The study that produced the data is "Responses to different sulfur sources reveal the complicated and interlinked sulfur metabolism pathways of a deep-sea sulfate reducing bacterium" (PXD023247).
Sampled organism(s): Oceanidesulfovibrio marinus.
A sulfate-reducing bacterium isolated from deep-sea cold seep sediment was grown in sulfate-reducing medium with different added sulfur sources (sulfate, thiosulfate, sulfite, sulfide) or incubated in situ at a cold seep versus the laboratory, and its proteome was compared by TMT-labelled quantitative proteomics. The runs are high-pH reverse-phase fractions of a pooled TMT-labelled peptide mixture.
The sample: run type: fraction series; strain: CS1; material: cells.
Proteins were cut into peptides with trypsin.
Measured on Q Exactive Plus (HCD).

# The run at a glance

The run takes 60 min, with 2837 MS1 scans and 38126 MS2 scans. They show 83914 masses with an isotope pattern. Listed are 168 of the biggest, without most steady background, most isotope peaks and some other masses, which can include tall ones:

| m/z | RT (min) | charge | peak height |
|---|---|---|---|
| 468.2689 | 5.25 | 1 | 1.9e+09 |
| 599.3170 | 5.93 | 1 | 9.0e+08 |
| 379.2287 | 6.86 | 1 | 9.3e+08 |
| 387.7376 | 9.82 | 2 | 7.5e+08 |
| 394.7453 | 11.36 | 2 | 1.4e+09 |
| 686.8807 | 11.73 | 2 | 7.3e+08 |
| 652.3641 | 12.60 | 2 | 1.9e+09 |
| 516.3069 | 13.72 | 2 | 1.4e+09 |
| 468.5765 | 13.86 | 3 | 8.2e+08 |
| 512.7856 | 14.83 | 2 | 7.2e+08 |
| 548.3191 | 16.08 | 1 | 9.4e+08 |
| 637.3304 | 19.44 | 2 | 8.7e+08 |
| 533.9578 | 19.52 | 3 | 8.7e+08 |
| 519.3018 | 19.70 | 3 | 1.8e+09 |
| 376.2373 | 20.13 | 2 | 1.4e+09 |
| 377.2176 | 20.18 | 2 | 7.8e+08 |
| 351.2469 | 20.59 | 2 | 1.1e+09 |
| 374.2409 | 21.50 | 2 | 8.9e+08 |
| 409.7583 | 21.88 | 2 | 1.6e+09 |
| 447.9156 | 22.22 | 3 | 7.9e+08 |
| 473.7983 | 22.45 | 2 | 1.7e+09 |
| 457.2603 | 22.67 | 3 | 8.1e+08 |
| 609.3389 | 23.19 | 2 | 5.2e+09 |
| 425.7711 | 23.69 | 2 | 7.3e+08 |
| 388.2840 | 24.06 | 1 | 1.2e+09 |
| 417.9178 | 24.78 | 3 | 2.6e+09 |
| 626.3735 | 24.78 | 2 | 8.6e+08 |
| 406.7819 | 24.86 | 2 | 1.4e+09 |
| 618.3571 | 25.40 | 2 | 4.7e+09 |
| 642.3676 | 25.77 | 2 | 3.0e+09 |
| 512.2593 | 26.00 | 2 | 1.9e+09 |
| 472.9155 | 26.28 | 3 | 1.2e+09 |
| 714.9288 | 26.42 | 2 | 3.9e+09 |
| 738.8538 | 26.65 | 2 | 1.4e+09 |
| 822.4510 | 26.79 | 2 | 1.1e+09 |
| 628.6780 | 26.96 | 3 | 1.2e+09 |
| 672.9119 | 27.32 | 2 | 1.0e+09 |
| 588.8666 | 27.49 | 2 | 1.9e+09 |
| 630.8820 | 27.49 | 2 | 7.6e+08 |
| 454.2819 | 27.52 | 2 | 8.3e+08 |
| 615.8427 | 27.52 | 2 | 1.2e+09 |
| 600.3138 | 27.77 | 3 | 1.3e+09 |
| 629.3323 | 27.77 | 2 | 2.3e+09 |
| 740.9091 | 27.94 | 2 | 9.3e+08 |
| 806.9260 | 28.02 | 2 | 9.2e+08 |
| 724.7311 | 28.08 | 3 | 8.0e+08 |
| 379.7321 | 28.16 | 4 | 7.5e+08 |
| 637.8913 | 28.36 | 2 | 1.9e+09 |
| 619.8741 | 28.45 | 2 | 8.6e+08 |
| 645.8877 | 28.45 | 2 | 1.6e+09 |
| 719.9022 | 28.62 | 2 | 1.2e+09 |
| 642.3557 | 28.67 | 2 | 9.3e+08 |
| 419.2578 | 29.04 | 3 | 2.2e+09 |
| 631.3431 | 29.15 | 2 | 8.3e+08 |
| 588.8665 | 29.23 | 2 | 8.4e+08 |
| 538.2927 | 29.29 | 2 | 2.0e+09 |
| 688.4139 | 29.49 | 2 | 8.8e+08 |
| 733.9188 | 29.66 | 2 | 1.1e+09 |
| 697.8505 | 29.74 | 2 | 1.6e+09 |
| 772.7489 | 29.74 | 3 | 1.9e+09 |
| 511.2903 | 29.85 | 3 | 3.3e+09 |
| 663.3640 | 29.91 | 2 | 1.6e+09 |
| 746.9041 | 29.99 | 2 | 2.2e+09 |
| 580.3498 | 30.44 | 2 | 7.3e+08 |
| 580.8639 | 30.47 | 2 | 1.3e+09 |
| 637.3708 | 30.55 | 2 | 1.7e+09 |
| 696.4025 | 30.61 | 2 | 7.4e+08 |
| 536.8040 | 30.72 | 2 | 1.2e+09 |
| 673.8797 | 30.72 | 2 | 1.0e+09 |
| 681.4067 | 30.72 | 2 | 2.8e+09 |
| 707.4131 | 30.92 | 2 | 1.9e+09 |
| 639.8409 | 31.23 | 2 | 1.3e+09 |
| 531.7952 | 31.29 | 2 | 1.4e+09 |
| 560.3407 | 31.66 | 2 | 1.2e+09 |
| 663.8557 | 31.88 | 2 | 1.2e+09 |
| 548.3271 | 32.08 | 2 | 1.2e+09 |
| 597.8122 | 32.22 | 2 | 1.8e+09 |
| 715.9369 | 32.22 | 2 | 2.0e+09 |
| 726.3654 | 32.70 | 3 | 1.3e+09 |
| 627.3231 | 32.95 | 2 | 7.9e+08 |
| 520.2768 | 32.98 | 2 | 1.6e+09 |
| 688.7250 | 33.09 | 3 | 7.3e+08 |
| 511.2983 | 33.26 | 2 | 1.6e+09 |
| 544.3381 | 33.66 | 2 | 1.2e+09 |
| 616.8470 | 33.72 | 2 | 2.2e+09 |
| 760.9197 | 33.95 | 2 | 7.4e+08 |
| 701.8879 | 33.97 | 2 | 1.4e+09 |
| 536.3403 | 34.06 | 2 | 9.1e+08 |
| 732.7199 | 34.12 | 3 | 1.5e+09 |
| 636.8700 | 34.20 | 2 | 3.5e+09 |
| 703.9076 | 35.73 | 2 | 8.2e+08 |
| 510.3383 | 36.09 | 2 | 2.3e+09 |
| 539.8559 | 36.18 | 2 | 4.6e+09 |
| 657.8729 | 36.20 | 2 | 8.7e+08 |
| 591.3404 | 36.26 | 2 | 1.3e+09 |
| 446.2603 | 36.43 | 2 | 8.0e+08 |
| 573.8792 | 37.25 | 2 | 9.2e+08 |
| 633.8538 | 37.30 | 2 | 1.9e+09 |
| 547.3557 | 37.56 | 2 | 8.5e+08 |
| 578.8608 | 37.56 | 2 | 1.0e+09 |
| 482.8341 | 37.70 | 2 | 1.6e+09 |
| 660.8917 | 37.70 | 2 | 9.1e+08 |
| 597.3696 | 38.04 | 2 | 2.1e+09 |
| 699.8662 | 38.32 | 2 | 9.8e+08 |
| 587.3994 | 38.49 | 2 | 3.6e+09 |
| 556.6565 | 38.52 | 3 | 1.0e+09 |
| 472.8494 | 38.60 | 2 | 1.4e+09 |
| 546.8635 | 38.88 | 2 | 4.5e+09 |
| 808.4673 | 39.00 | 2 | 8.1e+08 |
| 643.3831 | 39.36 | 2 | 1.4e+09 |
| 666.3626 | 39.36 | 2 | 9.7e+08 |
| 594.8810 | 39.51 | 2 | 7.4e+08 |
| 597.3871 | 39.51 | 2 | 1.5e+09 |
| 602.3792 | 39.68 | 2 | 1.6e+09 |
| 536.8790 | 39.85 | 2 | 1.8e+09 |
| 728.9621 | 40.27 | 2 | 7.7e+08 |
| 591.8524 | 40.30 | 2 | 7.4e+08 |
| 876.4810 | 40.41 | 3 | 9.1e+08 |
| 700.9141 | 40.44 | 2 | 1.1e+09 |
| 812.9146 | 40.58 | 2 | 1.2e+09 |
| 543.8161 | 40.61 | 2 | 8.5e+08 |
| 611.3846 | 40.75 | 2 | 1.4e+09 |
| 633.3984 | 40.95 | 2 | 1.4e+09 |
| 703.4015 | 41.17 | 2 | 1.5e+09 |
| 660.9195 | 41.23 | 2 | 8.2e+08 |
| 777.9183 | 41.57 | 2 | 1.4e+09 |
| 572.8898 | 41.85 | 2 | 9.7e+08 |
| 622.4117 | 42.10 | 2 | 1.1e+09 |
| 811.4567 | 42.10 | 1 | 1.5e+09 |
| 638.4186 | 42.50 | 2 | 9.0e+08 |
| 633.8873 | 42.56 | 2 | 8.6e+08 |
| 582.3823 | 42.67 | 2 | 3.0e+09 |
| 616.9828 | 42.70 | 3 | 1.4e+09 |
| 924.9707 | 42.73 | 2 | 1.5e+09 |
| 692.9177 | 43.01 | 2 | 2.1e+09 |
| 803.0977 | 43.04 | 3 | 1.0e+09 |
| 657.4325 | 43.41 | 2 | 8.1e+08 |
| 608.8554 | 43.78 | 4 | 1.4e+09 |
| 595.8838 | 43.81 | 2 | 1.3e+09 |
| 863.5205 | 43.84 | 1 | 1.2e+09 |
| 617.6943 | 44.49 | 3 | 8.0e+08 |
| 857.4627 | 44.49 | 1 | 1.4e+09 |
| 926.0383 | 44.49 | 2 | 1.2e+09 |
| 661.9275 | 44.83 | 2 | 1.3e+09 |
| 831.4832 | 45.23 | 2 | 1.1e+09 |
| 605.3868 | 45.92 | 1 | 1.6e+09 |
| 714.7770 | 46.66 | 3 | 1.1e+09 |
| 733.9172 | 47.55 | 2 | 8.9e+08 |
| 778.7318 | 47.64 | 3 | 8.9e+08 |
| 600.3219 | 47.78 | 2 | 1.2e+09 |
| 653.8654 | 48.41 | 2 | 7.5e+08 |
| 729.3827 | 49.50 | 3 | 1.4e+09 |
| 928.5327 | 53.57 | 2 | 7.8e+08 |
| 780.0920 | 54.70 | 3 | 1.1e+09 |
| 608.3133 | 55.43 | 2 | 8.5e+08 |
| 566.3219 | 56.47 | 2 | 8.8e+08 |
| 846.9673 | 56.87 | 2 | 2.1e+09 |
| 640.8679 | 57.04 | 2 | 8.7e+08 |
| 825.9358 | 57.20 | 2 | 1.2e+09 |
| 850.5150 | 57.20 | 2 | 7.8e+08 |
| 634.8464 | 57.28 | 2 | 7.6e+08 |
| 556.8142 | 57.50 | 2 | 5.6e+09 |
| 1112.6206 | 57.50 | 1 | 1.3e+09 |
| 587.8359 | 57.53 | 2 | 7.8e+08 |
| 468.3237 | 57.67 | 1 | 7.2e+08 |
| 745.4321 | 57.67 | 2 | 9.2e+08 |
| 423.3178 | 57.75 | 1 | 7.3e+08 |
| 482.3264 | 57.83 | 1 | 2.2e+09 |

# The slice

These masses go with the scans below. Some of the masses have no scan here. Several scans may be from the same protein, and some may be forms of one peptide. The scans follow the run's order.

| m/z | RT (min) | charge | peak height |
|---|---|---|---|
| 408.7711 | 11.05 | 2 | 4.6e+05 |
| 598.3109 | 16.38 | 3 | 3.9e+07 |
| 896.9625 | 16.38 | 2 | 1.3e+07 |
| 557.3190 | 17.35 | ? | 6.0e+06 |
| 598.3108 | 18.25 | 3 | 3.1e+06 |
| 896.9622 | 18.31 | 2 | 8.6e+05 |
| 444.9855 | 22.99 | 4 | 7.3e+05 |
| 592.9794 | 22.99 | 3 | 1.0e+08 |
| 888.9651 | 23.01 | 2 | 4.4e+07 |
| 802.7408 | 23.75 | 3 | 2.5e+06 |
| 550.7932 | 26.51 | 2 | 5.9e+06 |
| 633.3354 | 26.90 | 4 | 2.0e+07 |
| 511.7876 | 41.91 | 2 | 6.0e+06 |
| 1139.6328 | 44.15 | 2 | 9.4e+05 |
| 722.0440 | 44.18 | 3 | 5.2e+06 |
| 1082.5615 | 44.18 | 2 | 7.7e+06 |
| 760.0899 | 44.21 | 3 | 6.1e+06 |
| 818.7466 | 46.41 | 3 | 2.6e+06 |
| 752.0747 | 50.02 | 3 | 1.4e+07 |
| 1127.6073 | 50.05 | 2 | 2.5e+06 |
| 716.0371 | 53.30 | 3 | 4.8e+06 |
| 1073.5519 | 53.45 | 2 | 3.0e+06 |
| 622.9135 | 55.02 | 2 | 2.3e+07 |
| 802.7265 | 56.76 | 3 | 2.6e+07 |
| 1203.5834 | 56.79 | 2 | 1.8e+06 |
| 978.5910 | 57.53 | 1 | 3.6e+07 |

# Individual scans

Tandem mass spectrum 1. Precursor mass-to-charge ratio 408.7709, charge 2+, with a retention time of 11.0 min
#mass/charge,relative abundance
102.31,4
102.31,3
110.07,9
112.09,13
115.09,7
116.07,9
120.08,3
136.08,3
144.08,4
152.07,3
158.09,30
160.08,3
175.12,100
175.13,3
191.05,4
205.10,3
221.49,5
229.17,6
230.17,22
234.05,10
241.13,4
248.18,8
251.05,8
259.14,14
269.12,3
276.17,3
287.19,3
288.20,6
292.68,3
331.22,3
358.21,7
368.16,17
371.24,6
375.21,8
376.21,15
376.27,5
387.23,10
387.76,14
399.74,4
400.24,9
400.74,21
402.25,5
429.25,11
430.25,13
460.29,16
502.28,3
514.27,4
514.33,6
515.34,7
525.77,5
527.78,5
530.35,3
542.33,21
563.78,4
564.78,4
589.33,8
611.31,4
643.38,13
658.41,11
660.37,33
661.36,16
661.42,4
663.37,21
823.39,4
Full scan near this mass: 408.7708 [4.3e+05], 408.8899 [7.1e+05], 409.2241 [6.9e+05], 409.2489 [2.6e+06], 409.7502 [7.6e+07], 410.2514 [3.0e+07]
Suggested sequence: no confident match

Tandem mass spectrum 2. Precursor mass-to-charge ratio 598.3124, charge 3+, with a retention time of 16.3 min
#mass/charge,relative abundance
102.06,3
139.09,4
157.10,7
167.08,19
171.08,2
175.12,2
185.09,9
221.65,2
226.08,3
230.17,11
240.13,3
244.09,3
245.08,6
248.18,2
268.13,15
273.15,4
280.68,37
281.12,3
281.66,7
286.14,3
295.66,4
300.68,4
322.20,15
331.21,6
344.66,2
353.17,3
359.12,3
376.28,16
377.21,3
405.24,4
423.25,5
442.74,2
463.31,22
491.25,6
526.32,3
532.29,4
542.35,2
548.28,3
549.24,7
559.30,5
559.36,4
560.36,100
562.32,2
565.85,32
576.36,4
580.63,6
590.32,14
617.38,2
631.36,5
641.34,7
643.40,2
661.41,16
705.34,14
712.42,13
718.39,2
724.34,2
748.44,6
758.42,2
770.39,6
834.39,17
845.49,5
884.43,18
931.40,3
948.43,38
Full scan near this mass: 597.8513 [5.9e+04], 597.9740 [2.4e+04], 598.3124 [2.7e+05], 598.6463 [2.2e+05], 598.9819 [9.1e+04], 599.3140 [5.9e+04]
Suggested sequence: (tmt)-M(ox)NVDENPSTPSK(tmt) (confidence 0.99)
Source protein: Thioredoxin (trxA, A0A6P1ZII2)
What each peak is:
102.06	imm. E
157.10	internal PS-CO
167.08	internal PS-H2O
185.09	internal PS
226.08	internal EN-H2O
230.17	intact tag
244.09	internal EN
245.08	internal DE
268.13	internal PST-H2O
280.68	y3++
286.14	internal PST
322.20	y4-H2O++
331.21	y4++
359.12	internal DEN
376.28	y1
377.21	b1
423.25	y6++
463.31	y2
491.25	b2
526.32	b3-CH4SO
542.35	y3-H2O
560.36	y3
562.32	a3
590.32	b3
641.34	b4-CH4SO
643.40	y4-H2O
661.41	y4
705.34	b4
748.44	y5
770.39	b5-CH4SO
834.39	b5
845.49	y6
884.43	b6-CH4SO
931.40	b6-NH3
948.43	b6

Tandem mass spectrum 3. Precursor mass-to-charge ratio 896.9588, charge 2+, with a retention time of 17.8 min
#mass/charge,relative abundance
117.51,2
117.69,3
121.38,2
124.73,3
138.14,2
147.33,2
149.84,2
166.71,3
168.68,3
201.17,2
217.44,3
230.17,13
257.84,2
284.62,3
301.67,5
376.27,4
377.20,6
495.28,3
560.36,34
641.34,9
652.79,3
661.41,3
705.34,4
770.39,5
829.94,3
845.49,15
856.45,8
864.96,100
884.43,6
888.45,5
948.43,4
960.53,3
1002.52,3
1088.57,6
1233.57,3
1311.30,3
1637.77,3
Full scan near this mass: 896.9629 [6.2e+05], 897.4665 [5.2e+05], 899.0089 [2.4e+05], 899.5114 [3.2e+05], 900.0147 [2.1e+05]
The same neutral mass as scan 2, at another charge, but 2 min later. Recurring here: that scan's b1, b4, b6, y1, y3, y4 and y6.
Suggested sequence: (tmt)-M(ox)NVDENPSTPSK(tmt) (confidence 0.99)
Source protein: Thioredoxin (trxA, A0A6P1ZII2)
What each peak is:
230.17	intact tag
376.27	y1
377.20	b1
560.36	y3
641.34	b4-CH4SO
661.41	y4
705.34	b4
770.39	b5-CH4SO
845.49	y6
864.96	prec-CH4SO++
884.43	b6-CH4SO
888.45	prec-NH3++
948.43	b6
1088.57	y8
1233.57	b9

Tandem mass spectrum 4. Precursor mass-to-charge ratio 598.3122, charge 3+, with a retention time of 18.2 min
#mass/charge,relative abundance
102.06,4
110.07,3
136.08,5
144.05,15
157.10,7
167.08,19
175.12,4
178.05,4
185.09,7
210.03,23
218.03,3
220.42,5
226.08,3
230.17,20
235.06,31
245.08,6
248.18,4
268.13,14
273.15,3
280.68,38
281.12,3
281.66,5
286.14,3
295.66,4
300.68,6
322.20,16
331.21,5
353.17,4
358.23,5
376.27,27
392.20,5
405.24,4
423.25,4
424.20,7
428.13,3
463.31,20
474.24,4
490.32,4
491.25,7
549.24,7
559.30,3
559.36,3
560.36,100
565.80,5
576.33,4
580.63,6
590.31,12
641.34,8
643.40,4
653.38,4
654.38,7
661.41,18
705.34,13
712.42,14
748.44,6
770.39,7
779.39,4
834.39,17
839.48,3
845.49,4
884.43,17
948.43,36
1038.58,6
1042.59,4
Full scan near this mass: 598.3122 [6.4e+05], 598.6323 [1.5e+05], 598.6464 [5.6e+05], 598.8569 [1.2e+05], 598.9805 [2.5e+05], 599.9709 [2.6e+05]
The same precursor as scan 2, but 2 min later. The peaks in common include that scan's y2, y3, y3++, y4, y4++, y5, y6 and y6++.
Suggested sequence: (tmt)-M(ox)NVDENPSTPSK(tmt) (confidence 0.99)
Source protein: Thioredoxin (trxA, A0A6P1ZII2)
What each peak is:
102.06	imm. E
157.10	internal PS-CO
167.08	internal PS-H2O
185.09	internal PS
230.17	intact tag
245.08	internal DE
268.13	internal PST-H2O
280.68	y3++
286.14	internal PST
322.20	y4-H2O++
331.21	y4++
376.27	y1
423.25	y6++
463.31	y2
491.25	b2
560.36	y3
590.31	b3
641.34	b4-CH4SO
643.40	y4-H2O
661.41	y4
705.34	b4
748.44	y5
770.39	b5-CH4SO
834.39	b5
845.49	y6
884.43	b6-CH4SO
948.43	b6

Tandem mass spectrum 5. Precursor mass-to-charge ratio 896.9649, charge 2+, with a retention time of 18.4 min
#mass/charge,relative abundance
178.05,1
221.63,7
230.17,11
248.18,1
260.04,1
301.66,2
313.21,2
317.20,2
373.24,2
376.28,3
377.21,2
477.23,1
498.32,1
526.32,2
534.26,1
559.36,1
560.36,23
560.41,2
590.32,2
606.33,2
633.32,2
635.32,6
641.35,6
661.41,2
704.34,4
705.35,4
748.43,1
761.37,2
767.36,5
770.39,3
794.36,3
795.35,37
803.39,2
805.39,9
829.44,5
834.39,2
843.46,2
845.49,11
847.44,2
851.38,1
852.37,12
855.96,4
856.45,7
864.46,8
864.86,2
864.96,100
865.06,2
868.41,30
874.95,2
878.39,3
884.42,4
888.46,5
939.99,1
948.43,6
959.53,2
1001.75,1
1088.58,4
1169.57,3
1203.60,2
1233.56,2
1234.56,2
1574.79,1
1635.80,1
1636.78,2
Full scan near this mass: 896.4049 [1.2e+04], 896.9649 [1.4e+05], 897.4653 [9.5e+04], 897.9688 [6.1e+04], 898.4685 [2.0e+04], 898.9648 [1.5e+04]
Same neutral mass as scan 2, in a different charge state, but 2 min later. The peaks in common include scan 2's b4, b5, b6, y1, y3, y4, y5 and y6.
Suggested sequence: (tmt)-M(ox)NVDENPSTPSK(tmt) (confidence 0.99)
Source protein: Thioredoxin (trxA, A0A6P1ZII2)
What each peak is:
230.17	intact tag
376.28	y1
377.21	b1
526.32	b3-CH4SO
560.36	y3
590.32	b3
641.35	b4-CH4SO
661.41	y4
705.35	b4
748.43	y5
770.39	b5-CH4SO
834.39	b5
845.49	y6
864.96	prec-CH4SO++
888.46	prec-NH3++
948.43	b6
959.53	y7
1088.58	y8
1169.57	b9-CH4SO
1203.60	y9
1233.56	b9
1234.56	b9 isotope

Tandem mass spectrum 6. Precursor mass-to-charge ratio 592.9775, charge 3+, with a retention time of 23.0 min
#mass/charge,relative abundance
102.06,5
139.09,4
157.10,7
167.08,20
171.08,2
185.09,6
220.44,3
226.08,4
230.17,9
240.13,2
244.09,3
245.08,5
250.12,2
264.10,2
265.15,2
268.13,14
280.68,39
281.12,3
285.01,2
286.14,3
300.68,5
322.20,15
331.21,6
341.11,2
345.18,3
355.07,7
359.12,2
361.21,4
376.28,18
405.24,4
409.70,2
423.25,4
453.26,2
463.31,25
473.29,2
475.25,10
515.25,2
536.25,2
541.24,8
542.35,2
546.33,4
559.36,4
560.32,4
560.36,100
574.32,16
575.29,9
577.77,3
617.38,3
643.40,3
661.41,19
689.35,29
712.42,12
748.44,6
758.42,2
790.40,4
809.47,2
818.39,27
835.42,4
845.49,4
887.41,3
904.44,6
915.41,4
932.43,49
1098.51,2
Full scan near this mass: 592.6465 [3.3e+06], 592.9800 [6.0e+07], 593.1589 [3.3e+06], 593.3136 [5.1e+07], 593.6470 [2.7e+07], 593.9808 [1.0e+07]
Against scan 3, the neutral mass is about 15.99 Da lighter. The peaks in common include that scan's y1, y3, y4 and y6. Moved by the same mass: scan 3's b1 to 361.21, b4 to 689.35, b6 to 932.43.
Suggested sequence: (tmt)-MNVDENPSTPSK(tmt) (confidence 0.99)
Source protein: Thioredoxin (trxA, A0A6P1ZII2)
What each peak is:
102.06	imm. E
157.10	internal PS-CO
167.08	internal PS-H2O
185.09	internal PS
226.08	internal EN-H2O
230.17	intact tag
244.09	internal EN
245.08	internal DE
268.13	internal PST-H2O
280.68	y3++
286.14	internal PST
322.20	y4-H2O++
331.21	y4++
341.11	internal DEN-H2O
359.12	internal DEN
361.21	b1
376.28	y1
423.25	y6++
463.31	y2
475.25	b2
542.35	y3-H2O
546.33	a3
560.36	y3
574.32	b3
643.40	y4-H2O
661.41	y4
689.35	b4
748.44	y5
790.40	a5
818.39	b5
845.49	y6
904.44	a6
915.41	b6-NH3
932.43	b6
1098.51	b8-H2O

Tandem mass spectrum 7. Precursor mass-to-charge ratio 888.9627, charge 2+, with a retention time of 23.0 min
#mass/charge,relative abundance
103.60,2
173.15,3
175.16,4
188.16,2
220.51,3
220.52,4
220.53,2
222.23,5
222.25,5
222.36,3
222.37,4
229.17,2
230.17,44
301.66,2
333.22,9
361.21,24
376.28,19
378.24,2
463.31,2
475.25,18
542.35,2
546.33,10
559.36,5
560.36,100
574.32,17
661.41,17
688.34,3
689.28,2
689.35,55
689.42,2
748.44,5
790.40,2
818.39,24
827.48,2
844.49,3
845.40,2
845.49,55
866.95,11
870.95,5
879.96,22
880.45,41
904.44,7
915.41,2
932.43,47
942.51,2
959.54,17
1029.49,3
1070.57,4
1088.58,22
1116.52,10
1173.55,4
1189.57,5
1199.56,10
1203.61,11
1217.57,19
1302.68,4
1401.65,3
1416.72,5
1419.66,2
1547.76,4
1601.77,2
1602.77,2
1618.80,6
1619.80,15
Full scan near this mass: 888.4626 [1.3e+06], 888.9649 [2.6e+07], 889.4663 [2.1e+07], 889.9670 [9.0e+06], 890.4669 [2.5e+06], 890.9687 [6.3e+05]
Same neutral mass as scan 6, at another charge and at about the same time. Recurring here: scan 6's b5, b6, y1, y2, y3, y4, y5 and y6.
Suggested sequence: (tmt)-MNVDENPSTPSK(tmt) (confidence 0.99)
Source protein: Thioredoxin (trxA, A0A6P1ZII2)
What each peak is:
230.17	intact tag
333.22	a1
361.21	b1
376.28	y1
463.31	y2
475.25	b2
542.35	y3-H2O
546.33	a3
560.36	y3
574.32	b3
661.41	y4
689.35	b4
748.44	y5
790.40	a5
818.39	b5
827.48	y6-H2O
845.49	y6
879.96	prec-H2O++
880.45	prec-NH3++
904.44	a6
915.41	b6-NH3
932.43	b6
942.51	y7-NH3
959.54	y7
1029.49	b7
1070.57	y8-H2O
1088.58	y8
1116.52	b8
1189.57	a9
1199.56	b9-H2O
1203.61	y9
1217.57	b9
1302.68	y10
1401.65	b11
1416.72	y11

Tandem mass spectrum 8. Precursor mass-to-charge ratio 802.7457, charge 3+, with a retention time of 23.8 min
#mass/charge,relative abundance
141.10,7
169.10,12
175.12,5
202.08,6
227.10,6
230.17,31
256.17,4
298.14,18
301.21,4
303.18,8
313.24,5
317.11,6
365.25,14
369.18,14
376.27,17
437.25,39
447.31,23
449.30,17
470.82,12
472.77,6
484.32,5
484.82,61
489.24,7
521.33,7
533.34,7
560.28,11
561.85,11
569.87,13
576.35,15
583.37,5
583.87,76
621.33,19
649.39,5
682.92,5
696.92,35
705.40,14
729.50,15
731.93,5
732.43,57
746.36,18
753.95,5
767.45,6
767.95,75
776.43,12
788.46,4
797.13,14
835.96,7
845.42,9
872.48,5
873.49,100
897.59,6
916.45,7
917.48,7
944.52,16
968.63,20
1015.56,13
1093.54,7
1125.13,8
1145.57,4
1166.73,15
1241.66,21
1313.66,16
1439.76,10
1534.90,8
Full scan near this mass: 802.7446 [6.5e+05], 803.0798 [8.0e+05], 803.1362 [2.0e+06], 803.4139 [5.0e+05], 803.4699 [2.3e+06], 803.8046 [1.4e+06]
Suggested sequence: SNDQQYK(tmt)PATQAVWAGEQR (confidence 0.90)
Source protein: Cystathionine gamma-synthase family protein (E8L03_07280, A0ABX6NDU8)
What each peak is:
175.12	y1
202.08	b2
230.17	intact tag
303.18	y2
317.11	b3
489.24	y4
560.28	y5
746.36	y6
835.96	y13++
845.42	y7
917.48	y14++
1093.54	b7
1145.57	y10
1313.66	y12

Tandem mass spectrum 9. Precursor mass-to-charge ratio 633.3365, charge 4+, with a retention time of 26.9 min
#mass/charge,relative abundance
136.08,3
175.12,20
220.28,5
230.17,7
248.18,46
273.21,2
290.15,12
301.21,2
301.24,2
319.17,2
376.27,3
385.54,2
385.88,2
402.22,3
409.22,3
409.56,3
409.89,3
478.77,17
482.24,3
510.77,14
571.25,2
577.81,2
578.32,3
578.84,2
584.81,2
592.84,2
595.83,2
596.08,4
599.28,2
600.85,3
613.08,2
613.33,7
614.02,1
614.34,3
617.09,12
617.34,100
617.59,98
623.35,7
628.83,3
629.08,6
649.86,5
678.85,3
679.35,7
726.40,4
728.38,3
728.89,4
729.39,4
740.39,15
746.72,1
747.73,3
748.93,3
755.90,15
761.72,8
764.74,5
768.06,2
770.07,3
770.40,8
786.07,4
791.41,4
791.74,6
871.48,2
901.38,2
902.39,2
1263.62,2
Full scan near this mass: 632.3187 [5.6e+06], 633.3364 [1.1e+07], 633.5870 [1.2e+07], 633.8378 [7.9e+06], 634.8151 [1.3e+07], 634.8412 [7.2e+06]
Suggested sequence: unknown

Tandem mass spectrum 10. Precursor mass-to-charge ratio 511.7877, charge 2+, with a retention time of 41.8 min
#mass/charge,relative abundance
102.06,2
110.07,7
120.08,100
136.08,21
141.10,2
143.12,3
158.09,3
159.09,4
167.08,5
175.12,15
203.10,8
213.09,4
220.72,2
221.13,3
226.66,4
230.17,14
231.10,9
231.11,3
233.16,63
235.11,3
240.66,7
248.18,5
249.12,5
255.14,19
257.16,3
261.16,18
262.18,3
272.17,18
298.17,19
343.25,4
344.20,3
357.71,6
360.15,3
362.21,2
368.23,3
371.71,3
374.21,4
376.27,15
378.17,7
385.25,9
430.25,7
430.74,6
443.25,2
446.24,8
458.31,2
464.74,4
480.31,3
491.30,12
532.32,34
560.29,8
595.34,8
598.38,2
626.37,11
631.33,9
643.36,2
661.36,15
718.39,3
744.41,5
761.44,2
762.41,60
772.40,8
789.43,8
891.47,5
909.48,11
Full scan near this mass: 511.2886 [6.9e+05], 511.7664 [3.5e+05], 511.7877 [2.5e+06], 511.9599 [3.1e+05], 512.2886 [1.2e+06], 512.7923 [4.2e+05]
Suggested sequence: LFTEFLPR (confidence 0.99)
Source protein: Cystathionine gamma-synthase family protein (E8L03_07280, A0ABX6NDU8)
What each peak is:
102.06	imm. E
120.08	imm. F
158.09	y1-NH3
175.12	y1
203.10	internal TE-CO
213.09	internal TE-H2O
221.13	internal FT-CO
231.10	internal TE
231.11	internal FT-H2O
233.16	a2
249.12	internal FT
255.14	y2-NH3
261.16	b2
272.17	y2
344.20	b3-H2O
360.15	internal FTE-H2O
362.21	b3
368.23	y3-NH3
378.17	internal FTE
385.25	y3
446.24	y7-H2O++
532.32	y4
643.36	y5-H2O
661.36	y5
762.41	y6
891.47	y7-H2O
909.48	y7

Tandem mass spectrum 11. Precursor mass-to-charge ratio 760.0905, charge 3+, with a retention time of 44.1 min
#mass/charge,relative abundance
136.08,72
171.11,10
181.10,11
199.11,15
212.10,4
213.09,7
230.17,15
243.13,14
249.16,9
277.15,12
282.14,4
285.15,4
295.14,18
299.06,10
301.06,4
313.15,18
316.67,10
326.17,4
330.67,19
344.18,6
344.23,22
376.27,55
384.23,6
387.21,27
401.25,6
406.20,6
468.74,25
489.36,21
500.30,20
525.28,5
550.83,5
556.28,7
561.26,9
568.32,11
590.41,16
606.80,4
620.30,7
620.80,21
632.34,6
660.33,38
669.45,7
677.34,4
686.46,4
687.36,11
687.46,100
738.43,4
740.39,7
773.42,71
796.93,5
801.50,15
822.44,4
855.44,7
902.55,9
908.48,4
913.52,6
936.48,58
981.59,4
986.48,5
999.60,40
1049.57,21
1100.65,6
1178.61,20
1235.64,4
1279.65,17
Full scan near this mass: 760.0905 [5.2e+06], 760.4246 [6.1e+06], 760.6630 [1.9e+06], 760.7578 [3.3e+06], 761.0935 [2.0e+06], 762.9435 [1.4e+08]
Suggested sequence: (tmt)-GC(cam)NVLYLETPTNPTIK(tmt) (confidence 0.99)
Source protein: Cystathionine gamma-synthase family protein (E8L03_07280, A0ABX6NDU8)
What each peak is:
136.08	imm. Y
171.11	internal TP-CO
181.10	internal TP-H2O
199.11	internal TP
212.10	internal NP
230.17	intact tag
243.13	internal LE
249.16	internal LY-CO
277.15	internal LY
295.14	internal PTN-H2O
313.15	internal PTN
326.17	internal LET-H2O
344.18	internal LET
344.23	y4++
376.27	y1
401.25	y5++
406.20	internal YLE
489.36	y2
500.30	y7++
550.83	y8++
561.26	b3
590.41	y3
632.34	a4
660.33	b4
669.45	y4-H2O
687.46	y4
773.42	b5
801.50	y5
902.55	y6
908.48	a6
936.48	b6
981.59	y7-H2O
999.60	y7
1049.57	b7
1100.65	y8
1178.61	b8
1279.65	b9

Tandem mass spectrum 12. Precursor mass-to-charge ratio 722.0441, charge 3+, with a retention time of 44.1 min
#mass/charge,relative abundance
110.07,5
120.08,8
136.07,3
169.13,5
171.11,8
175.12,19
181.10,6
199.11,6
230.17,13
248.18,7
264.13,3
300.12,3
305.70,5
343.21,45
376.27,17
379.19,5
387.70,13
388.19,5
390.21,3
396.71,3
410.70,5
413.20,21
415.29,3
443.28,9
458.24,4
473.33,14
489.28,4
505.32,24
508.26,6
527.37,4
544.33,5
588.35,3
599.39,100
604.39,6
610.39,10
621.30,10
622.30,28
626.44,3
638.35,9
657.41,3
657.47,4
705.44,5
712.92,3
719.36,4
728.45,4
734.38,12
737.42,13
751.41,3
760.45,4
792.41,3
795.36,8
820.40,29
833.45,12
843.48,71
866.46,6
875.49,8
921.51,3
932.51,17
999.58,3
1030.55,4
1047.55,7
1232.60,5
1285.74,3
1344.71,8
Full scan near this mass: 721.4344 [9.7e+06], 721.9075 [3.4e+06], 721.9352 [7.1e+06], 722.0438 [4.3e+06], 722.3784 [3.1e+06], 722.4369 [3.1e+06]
Suggested sequence: (tmt)-YDNPTPTVDVVIYDPAR (confidence 0.99)
Source protein: NUDIX hydrolase (E8L03_00775, A0ABX6NBT5)
What each peak is:
136.07	imm. Y
175.12	y1
230.17	intact tag
343.21	y3
413.20	internal PTVD
458.24	y4
508.26	b2
621.30	y5
622.30	b3
719.36	b4
734.38	y6
792.41	a5
820.40	b5
833.45	y7
932.51	y8
1047.55	y9
1232.60	b9
1344.71	y12

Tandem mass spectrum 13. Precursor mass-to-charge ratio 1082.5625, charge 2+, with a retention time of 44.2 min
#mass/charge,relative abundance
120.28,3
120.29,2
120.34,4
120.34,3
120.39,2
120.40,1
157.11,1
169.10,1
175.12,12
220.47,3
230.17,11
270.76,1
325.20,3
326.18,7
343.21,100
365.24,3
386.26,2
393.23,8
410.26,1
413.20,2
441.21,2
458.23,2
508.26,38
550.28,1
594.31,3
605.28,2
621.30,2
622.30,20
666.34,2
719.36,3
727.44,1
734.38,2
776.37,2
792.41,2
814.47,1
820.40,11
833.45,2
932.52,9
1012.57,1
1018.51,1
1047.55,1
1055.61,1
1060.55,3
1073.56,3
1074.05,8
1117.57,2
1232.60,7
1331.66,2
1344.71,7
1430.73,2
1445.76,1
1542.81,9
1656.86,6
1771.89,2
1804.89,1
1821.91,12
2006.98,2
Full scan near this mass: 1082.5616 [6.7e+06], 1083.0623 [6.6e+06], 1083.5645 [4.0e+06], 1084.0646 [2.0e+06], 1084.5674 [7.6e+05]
The same neutral mass as scan 12, in a different charge state and at about the same time. Shared peaks include that scan's y3, y4, y5, y6, y7, y8, y9 and y12.
Suggested sequence: (tmt)-YDNPTPTVDVVIYDPAR (confidence 0.99)
Source protein: NUDIX hydrolase (E8L03_00775, A0ABX6NBT5)
What each peak is:
157.11	y1-H2O
169.10	internal PA
175.12	y1
230.17	intact tag
325.20	y3-H2O
326.18	y3-NH3
343.21	y3
365.24	a1
393.23	b1
413.20	internal PTVD
441.21	y4-NH3
458.23	y4
508.26	b2
594.31	a3
605.28	b3-NH3
621.30	y5
622.30	b3
719.36	b4
734.38	y6
792.41	a5
820.40	b5
833.45	y7
932.52	y8
1018.51	b7
1047.55	y9
1073.56	prec-H2O++
1074.05	prec-NH3++
1117.57	b8
1232.60	b9
1331.66	b10
1344.71	y12
1430.73	b11
1445.76	y13
1542.81	y14
1656.86	y15
1771.89	y16
1804.89	b14-NH3
1821.91	b14

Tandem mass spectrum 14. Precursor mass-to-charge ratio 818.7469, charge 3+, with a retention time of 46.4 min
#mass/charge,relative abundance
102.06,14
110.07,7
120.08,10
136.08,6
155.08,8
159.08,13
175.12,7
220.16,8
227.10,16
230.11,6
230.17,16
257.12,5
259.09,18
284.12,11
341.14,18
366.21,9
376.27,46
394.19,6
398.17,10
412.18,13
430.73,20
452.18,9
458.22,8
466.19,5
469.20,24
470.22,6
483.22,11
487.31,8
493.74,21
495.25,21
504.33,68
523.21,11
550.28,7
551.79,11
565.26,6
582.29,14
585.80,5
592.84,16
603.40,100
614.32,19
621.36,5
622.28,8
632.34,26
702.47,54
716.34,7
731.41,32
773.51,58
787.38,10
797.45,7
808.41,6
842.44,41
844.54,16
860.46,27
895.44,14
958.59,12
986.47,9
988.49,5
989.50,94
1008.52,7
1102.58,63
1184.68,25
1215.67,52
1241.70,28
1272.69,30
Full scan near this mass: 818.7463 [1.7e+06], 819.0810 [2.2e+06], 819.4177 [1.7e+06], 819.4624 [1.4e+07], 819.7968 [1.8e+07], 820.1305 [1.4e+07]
Suggested sequence: (tmt)-QNEN(deam)AQALAEFLSGHPNVER (confidence 0.45) / (tmt)-QN(deam)ENAQALAEFLSGHPNVER (confidence 0.40)
Source protein: Cystathionine gamma-synthase family protein (E8L03_07280, A0ABX6NDU8)
What each peak is for the first candidate:
102.06	imm. E
110.07	imm. H
120.08	imm. F
175.12	y1
230.17	intact tag
614.32	y5
716.34	b4
787.38	b5
808.41	y7
895.44	y8
986.47	b7
1008.52	y9

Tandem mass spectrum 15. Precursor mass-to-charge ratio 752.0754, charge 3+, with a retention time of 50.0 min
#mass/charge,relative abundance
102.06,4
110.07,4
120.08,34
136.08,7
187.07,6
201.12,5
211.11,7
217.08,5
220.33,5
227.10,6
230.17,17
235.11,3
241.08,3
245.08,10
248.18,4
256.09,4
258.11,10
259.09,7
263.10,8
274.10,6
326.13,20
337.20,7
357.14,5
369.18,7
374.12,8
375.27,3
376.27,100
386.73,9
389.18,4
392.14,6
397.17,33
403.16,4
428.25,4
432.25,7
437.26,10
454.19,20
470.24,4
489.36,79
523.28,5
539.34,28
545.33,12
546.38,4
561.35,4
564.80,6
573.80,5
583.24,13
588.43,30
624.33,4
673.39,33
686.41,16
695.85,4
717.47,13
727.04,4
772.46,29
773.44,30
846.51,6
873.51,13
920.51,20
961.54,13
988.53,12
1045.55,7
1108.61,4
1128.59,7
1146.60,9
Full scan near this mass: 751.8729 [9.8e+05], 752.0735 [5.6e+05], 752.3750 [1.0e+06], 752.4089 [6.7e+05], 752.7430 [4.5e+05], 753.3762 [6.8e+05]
Suggested sequence: (tmt)-MALQVTDGTFDEEVLK(tmt) (confidence 0.99)
Source protein: Thioredoxin (trxA, A0A6P1ZII2)
What each peak is:
102.06	imm. E
120.08	imm. F
201.12	internal VT
217.08	internal TD
230.17	intact tag
235.11	internal FD-CO
241.08	internal EE-H2O
245.08	internal DE
256.09	internal TDG-H2O
259.09	internal EE
263.10	internal FD
274.10	internal TDG
374.12	internal DEE
376.27	y1
392.14	internal FDE
432.25	b2
489.36	y2
545.33	b3
588.43	y3
673.39	b4
717.47	y4
772.46	b5
846.51	y5
873.51	b6
961.54	y6
988.53	b7
1045.55	b8
1108.61	y7
1128.59	b9-H2O
1146.60	b9

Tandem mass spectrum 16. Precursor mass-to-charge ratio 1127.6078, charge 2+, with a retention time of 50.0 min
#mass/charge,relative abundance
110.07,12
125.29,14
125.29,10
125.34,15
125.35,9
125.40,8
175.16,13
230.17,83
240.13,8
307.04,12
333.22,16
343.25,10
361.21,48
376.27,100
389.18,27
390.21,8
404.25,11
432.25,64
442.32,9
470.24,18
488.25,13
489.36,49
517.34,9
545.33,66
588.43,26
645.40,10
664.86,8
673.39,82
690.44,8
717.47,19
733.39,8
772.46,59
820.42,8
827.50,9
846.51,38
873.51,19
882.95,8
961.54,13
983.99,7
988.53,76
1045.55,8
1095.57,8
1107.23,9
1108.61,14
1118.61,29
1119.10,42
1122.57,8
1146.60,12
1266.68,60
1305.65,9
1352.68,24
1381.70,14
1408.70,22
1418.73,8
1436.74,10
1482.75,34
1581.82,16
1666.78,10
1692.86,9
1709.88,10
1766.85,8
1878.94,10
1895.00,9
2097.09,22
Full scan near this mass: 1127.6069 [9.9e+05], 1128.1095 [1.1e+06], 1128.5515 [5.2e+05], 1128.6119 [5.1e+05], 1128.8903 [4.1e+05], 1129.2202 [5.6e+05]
Same neutral mass as scan 15, in a different charge state and at about the same time. The peaks in common include scan 15's b9, y1, y2, y3, y4, y5, y6 and y7.
Suggested sequence: (tmt)-MALQVTDGTFDEEVLK(tmt) (confidence 0.99)
Source protein: Thioredoxin (trxA, A0A6P1ZII2)
What each peak is:
230.17	intact tag
333.22	a1
361.21	b1
376.27	y1
404.25	a2
432.25	b2
489.36	y2
517.34	a3
545.33	b3
588.43	y3
645.40	a4
673.39	b4
717.47	y4
772.46	b5
846.51	y5
873.51	b6
961.54	y6
988.53	b7
1045.55	b8
1108.61	y7
1118.61	a9
1146.60	b9
1266.68	y9
1381.70	y10
1408.70	b11
1482.75	y11
1581.82	y12
1666.78	b13
1692.86	y13-NH3
1709.88	y13
1878.94	b15
Likely co-fragmented peptide: (tmt)-LVFTHPFEAGHTM(ox)DMAPVEEFYVVSQR [z=3] - y3 390.21, b2 442.32, b4 690.44, b5 827.50, y11 1352.68

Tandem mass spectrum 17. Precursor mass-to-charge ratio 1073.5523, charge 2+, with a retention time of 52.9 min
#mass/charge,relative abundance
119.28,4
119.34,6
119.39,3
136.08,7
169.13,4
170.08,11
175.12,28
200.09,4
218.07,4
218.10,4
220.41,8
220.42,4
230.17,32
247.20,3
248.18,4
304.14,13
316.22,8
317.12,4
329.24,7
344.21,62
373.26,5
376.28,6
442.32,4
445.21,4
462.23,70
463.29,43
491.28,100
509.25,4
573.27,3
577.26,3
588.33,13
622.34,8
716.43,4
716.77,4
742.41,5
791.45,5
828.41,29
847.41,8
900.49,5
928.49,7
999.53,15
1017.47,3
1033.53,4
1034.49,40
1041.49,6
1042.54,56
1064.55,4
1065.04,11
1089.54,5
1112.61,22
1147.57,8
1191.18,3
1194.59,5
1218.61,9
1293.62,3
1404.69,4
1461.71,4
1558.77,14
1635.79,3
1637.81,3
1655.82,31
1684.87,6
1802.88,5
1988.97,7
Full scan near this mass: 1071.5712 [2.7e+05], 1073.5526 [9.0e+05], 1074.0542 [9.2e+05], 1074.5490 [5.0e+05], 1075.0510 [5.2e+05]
Suggested sequence: (tmt)-NFPPGWALPGGFVDTGER (confidence 0.99)
Source protein: NUDIX hydrolase (E8L03_00775, A0ABX6NBT5)
What each peak is:
175.12	y1
230.17	intact tag
316.22	a1
344.21	b1
445.21	y4-NH3
462.23	y4
463.29	a2
491.28	b2
509.25	internal PPGWA
573.27	internal PGGFVD
577.26	y5
588.33	b3
622.34	internal PPGWAL
742.41	b5
828.41	y16++
900.49	a6
928.49	b6
999.53	b7
1017.47	y10-NH3
1034.49	y10
1064.55	prec-H2O++
1065.04	prec-NH3++
1112.61	b8
1147.57	y11
1218.61	y12
1404.69	y13
1461.71	y14
1558.77	y15
1637.81	y16-H2O
1655.82	y16
1684.87	b14
1802.88	y17

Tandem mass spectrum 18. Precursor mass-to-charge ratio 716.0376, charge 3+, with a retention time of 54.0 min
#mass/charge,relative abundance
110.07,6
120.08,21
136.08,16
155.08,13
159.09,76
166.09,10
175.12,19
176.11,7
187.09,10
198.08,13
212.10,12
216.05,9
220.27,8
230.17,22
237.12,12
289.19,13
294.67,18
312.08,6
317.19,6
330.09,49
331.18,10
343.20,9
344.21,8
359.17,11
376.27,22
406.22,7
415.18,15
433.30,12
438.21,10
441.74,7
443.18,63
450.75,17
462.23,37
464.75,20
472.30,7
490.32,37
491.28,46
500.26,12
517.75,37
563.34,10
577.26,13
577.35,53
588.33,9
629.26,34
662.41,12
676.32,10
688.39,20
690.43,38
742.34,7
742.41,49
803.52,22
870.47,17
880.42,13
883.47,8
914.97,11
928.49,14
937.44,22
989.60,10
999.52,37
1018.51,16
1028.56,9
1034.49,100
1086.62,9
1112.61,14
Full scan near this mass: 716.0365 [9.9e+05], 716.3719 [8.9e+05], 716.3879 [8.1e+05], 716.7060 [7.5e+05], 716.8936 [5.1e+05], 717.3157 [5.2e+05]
The same neutral mass as scan 17, at another charge. The peaks in common include scan 17's b5, b6, b7, b8, y1, y4, y5 and y10.
Suggested sequence: (tmt)-NFPPGWALPGGFVDTGER (confidence 0.99)
Source protein: NUDIX hydrolase (E8L03_00775, A0ABX6NBT5)
What each peak is:
120.08	imm. F
155.08	internal PG
159.09	imm. W
175.12	y1
212.10	internal PGG
230.17	intact tag
344.21	b1
359.17	internal PGGF
438.21	internal PPGW
462.23	y4
491.28	b2
517.75	y10++
577.26	y5
588.33	b3
676.32	y6
742.41	b5
880.42	y8
928.49	b6
937.44	y9
999.52	b7
1034.49	y10
1112.61	b8

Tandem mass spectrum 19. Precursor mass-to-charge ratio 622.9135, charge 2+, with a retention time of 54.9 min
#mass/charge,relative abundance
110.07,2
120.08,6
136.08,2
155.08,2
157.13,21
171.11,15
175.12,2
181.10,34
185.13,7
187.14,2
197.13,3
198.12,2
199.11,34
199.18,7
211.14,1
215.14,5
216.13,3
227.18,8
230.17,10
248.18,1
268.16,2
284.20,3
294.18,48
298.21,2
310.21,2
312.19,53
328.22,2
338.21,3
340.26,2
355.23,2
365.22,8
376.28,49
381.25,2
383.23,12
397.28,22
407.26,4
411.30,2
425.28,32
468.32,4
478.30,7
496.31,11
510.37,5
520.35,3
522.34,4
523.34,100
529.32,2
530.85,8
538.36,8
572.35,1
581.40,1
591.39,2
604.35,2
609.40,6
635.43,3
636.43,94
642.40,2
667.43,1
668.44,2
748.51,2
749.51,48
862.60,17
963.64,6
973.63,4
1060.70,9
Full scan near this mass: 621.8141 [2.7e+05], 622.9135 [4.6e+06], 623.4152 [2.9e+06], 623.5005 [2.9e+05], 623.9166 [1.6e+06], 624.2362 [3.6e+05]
Suggested sequence: AIPTLILFK(tmt) (confidence 0.99)
Source protein: Thioredoxin (trxA, A0A6P1ZII2)
What each peak is:
120.08	imm. F
157.13	a2
171.11	internal PT-CO
181.10	internal PT-H2O
185.13	b2
187.14	internal TL-CO
197.13	internal TL-H2O
199.11	internal PT
199.18	internal LI-CO
211.14	internal IP
215.14	internal TL
227.18	internal LI
230.17	intact tag
294.18	internal IPT-H2O
310.21	internal TLI-H2O
312.19	internal IPT
328.22	internal TLI
340.26	internal LIL
355.23	a4
365.22	b4-H2O
376.28	y1
383.23	b4
425.28	internal IPTL
468.32	a5
478.30	b5-H2O
496.31	b5
522.34	y7-NH3++
523.34	y2
530.85	y7++
538.36	internal PTLIL
581.40	a6
591.39	b6-H2O
609.40	b6
636.43	y3
749.51	y4
862.60	y5
963.64	y6
1060.70	y7

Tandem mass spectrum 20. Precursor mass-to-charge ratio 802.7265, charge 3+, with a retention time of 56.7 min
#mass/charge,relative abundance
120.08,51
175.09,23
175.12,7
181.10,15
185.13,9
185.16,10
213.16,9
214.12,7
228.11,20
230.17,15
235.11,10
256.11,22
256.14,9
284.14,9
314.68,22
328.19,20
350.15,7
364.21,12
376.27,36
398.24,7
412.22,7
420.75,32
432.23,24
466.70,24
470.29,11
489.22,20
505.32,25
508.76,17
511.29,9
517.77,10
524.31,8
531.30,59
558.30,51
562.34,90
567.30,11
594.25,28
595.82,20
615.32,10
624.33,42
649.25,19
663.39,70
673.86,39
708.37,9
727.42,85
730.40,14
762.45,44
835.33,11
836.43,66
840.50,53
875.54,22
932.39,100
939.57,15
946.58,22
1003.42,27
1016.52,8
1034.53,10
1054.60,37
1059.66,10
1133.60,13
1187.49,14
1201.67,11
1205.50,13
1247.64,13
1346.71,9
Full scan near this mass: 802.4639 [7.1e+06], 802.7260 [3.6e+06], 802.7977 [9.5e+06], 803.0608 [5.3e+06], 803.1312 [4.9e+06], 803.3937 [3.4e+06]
Suggested sequence: (tmt)-SDVPVLVDFW(ox)APWC(cam)GPC(cam)R (confidence 0.90)
Source protein: Thioredoxin (trxA, A0A6P1ZII2)
What each peak is:
120.08	imm. F
175.12	y1
230.17	intact tag
328.19	internal LVD
432.23	b2
466.70	y7++
489.22	y4
524.31	internal PVLVD
531.30	b3
649.25	y5
727.42	b5
835.33	y6
840.50	b6
932.39	y7
939.57	b7
1003.42	y8
1054.60	b8
1201.67	b9
1205.50	y9

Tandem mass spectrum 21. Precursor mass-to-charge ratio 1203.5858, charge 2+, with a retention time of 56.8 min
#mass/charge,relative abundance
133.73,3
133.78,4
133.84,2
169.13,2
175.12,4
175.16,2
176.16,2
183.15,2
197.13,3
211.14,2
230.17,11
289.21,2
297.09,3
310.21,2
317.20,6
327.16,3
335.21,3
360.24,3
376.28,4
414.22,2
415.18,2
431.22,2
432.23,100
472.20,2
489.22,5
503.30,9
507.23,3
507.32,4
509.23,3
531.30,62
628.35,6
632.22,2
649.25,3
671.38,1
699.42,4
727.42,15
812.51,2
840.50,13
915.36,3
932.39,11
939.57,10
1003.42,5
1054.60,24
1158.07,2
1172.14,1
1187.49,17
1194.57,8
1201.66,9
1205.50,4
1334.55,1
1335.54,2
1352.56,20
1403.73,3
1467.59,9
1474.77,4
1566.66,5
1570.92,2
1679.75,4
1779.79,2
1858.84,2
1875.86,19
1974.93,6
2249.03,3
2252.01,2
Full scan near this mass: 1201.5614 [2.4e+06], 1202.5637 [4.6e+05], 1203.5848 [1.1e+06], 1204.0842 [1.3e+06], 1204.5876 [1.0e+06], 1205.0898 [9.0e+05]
The same neutral mass as scan 20, in a different charge state and at about the same time. The peaks in common include scan 20's b8, b9, y1, y4, y5, y7, y8 and y9.
Suggested sequence: (tmt)-SDVPVLVDFW(ox)APWC(cam)GPC(cam)R (confidence 0.90)
Source protein: Thioredoxin (trxA, A0A6P1ZII2)
What each peak is:
169.13	internal VP-CO
175.12	y1
197.13	internal VP
230.17	intact tag
289.21	a1
310.21	internal PVL
317.20	b1
414.22	b2-H2O
415.18	y3-NH3
432.23	b2
472.20	y4-NH3
489.22	y4
503.30	a3
531.30	b3
628.35	b4
632.22	y5-NH3
649.25	y5
699.42	a5
727.42	b5
812.51	a6
840.50	b6
915.36	y7-NH3
932.39	y7
939.57	b7
1003.42	y8
1054.60	b8
1194.57	prec-H2O++
1201.66	b9
1205.50	y9
1335.54	y10-NH3
1352.56	y10
1403.73	b10
1467.59	y11
1474.77	b11
1566.66	y12
1679.75	y13
1858.84	y15-NH3
1875.86	y15

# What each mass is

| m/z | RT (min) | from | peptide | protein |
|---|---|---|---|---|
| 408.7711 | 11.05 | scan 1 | unknown | - |
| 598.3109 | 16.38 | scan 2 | (tmt)-M(ox)NVDENPSTPSK(tmt) | trxA |
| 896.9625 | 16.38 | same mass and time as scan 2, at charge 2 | (tmt)-M(ox)NVDENPSTPSK(tmt) | trxA |
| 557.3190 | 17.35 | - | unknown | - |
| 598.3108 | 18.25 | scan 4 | (tmt)-M(ox)NVDENPSTPSK(tmt) | trxA |
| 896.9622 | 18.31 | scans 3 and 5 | (tmt)-M(ox)NVDENPSTPSK(tmt) | trxA |
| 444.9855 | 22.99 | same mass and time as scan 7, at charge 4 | (tmt)-MNVDENPSTPSK(tmt) | trxA |
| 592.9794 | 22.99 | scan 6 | (tmt)-MNVDENPSTPSK(tmt) | trxA |
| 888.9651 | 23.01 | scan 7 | (tmt)-MNVDENPSTPSK(tmt) | trxA |
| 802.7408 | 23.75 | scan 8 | SNDQQYK(tmt)PATQAVWAGEQR | Cystathionine gamma-synthase family protein (A0ABX6NDU8) |
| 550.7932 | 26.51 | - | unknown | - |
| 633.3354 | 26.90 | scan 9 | unknown | - |
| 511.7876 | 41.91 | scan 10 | LFTEFLPR | Cystathionine gamma-synthase family protein (A0ABX6NDU8) |
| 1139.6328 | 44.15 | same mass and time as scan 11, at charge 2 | (tmt)-GC(cam)NVLYLETPTNPTIK(tmt) | Cystathionine gamma-synthase family protein (A0ABX6NDU8) |
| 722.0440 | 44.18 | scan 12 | (tmt)-YDNPTPTVDVVIYDPAR | NUDIX hydrolase (A0ABX6NBT5) |
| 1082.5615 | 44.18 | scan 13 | (tmt)-YDNPTPTVDVVIYDPAR | NUDIX hydrolase (A0ABX6NBT5) |
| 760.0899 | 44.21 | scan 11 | (tmt)-GC(cam)NVLYLETPTNPTIK(tmt) | Cystathionine gamma-synthase family protein (A0ABX6NDU8) |
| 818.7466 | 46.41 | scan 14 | (tmt)-QNEN(deam)AQALAEFLSGHPNVER (site uncertain) | Cystathionine gamma-synthase family protein (A0ABX6NDU8) |
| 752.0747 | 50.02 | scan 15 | (tmt)-MALQVTDGTFDEEVLK(tmt) | trxA |
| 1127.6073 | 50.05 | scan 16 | (tmt)-MALQVTDGTFDEEVLK(tmt) | trxA |
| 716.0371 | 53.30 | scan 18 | (tmt)-NFPPGWALPGGFVDTGER | NUDIX hydrolase (A0ABX6NBT5) |
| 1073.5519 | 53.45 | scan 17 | (tmt)-NFPPGWALPGGFVDTGER | NUDIX hydrolase (A0ABX6NBT5) |
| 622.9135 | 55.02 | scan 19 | AIPTLILFK(tmt) | trxA |
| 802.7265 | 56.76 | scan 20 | (tmt)-SDVPVLVDFW(ox)APWC(cam)GPC(cam)R | trxA |
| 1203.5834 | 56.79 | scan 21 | (tmt)-SDVPVLVDFW(ox)APWC(cam)GPC(cam)R | trxA |
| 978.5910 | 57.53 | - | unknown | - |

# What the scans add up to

- Scans 2, 3, 4, 5, 6, 7, 15, 16, 19, 20 and 21: 4 peptides of Thioredoxin (trxA, A0A6P1ZII2). These scans cover residues 1-34, 56-67 and 72-80 of its 106 residues.
- Scans 8, 10, 11 and 14: 4 peptides of Cystathionine gamma-synthase family protein (E8L03_07280, A0ABX6NDU8). These scans cover residues 2-20, 119-126, 149-164 and 266-285 of its 393 residues.
- Scans 12, 13, 17 and 18: 2 peptides of NUDIX hydrolase (E8L03_00775, A0ABX6NBT5). These scans cover residues 19-35 and 44-61 of its 154 residues.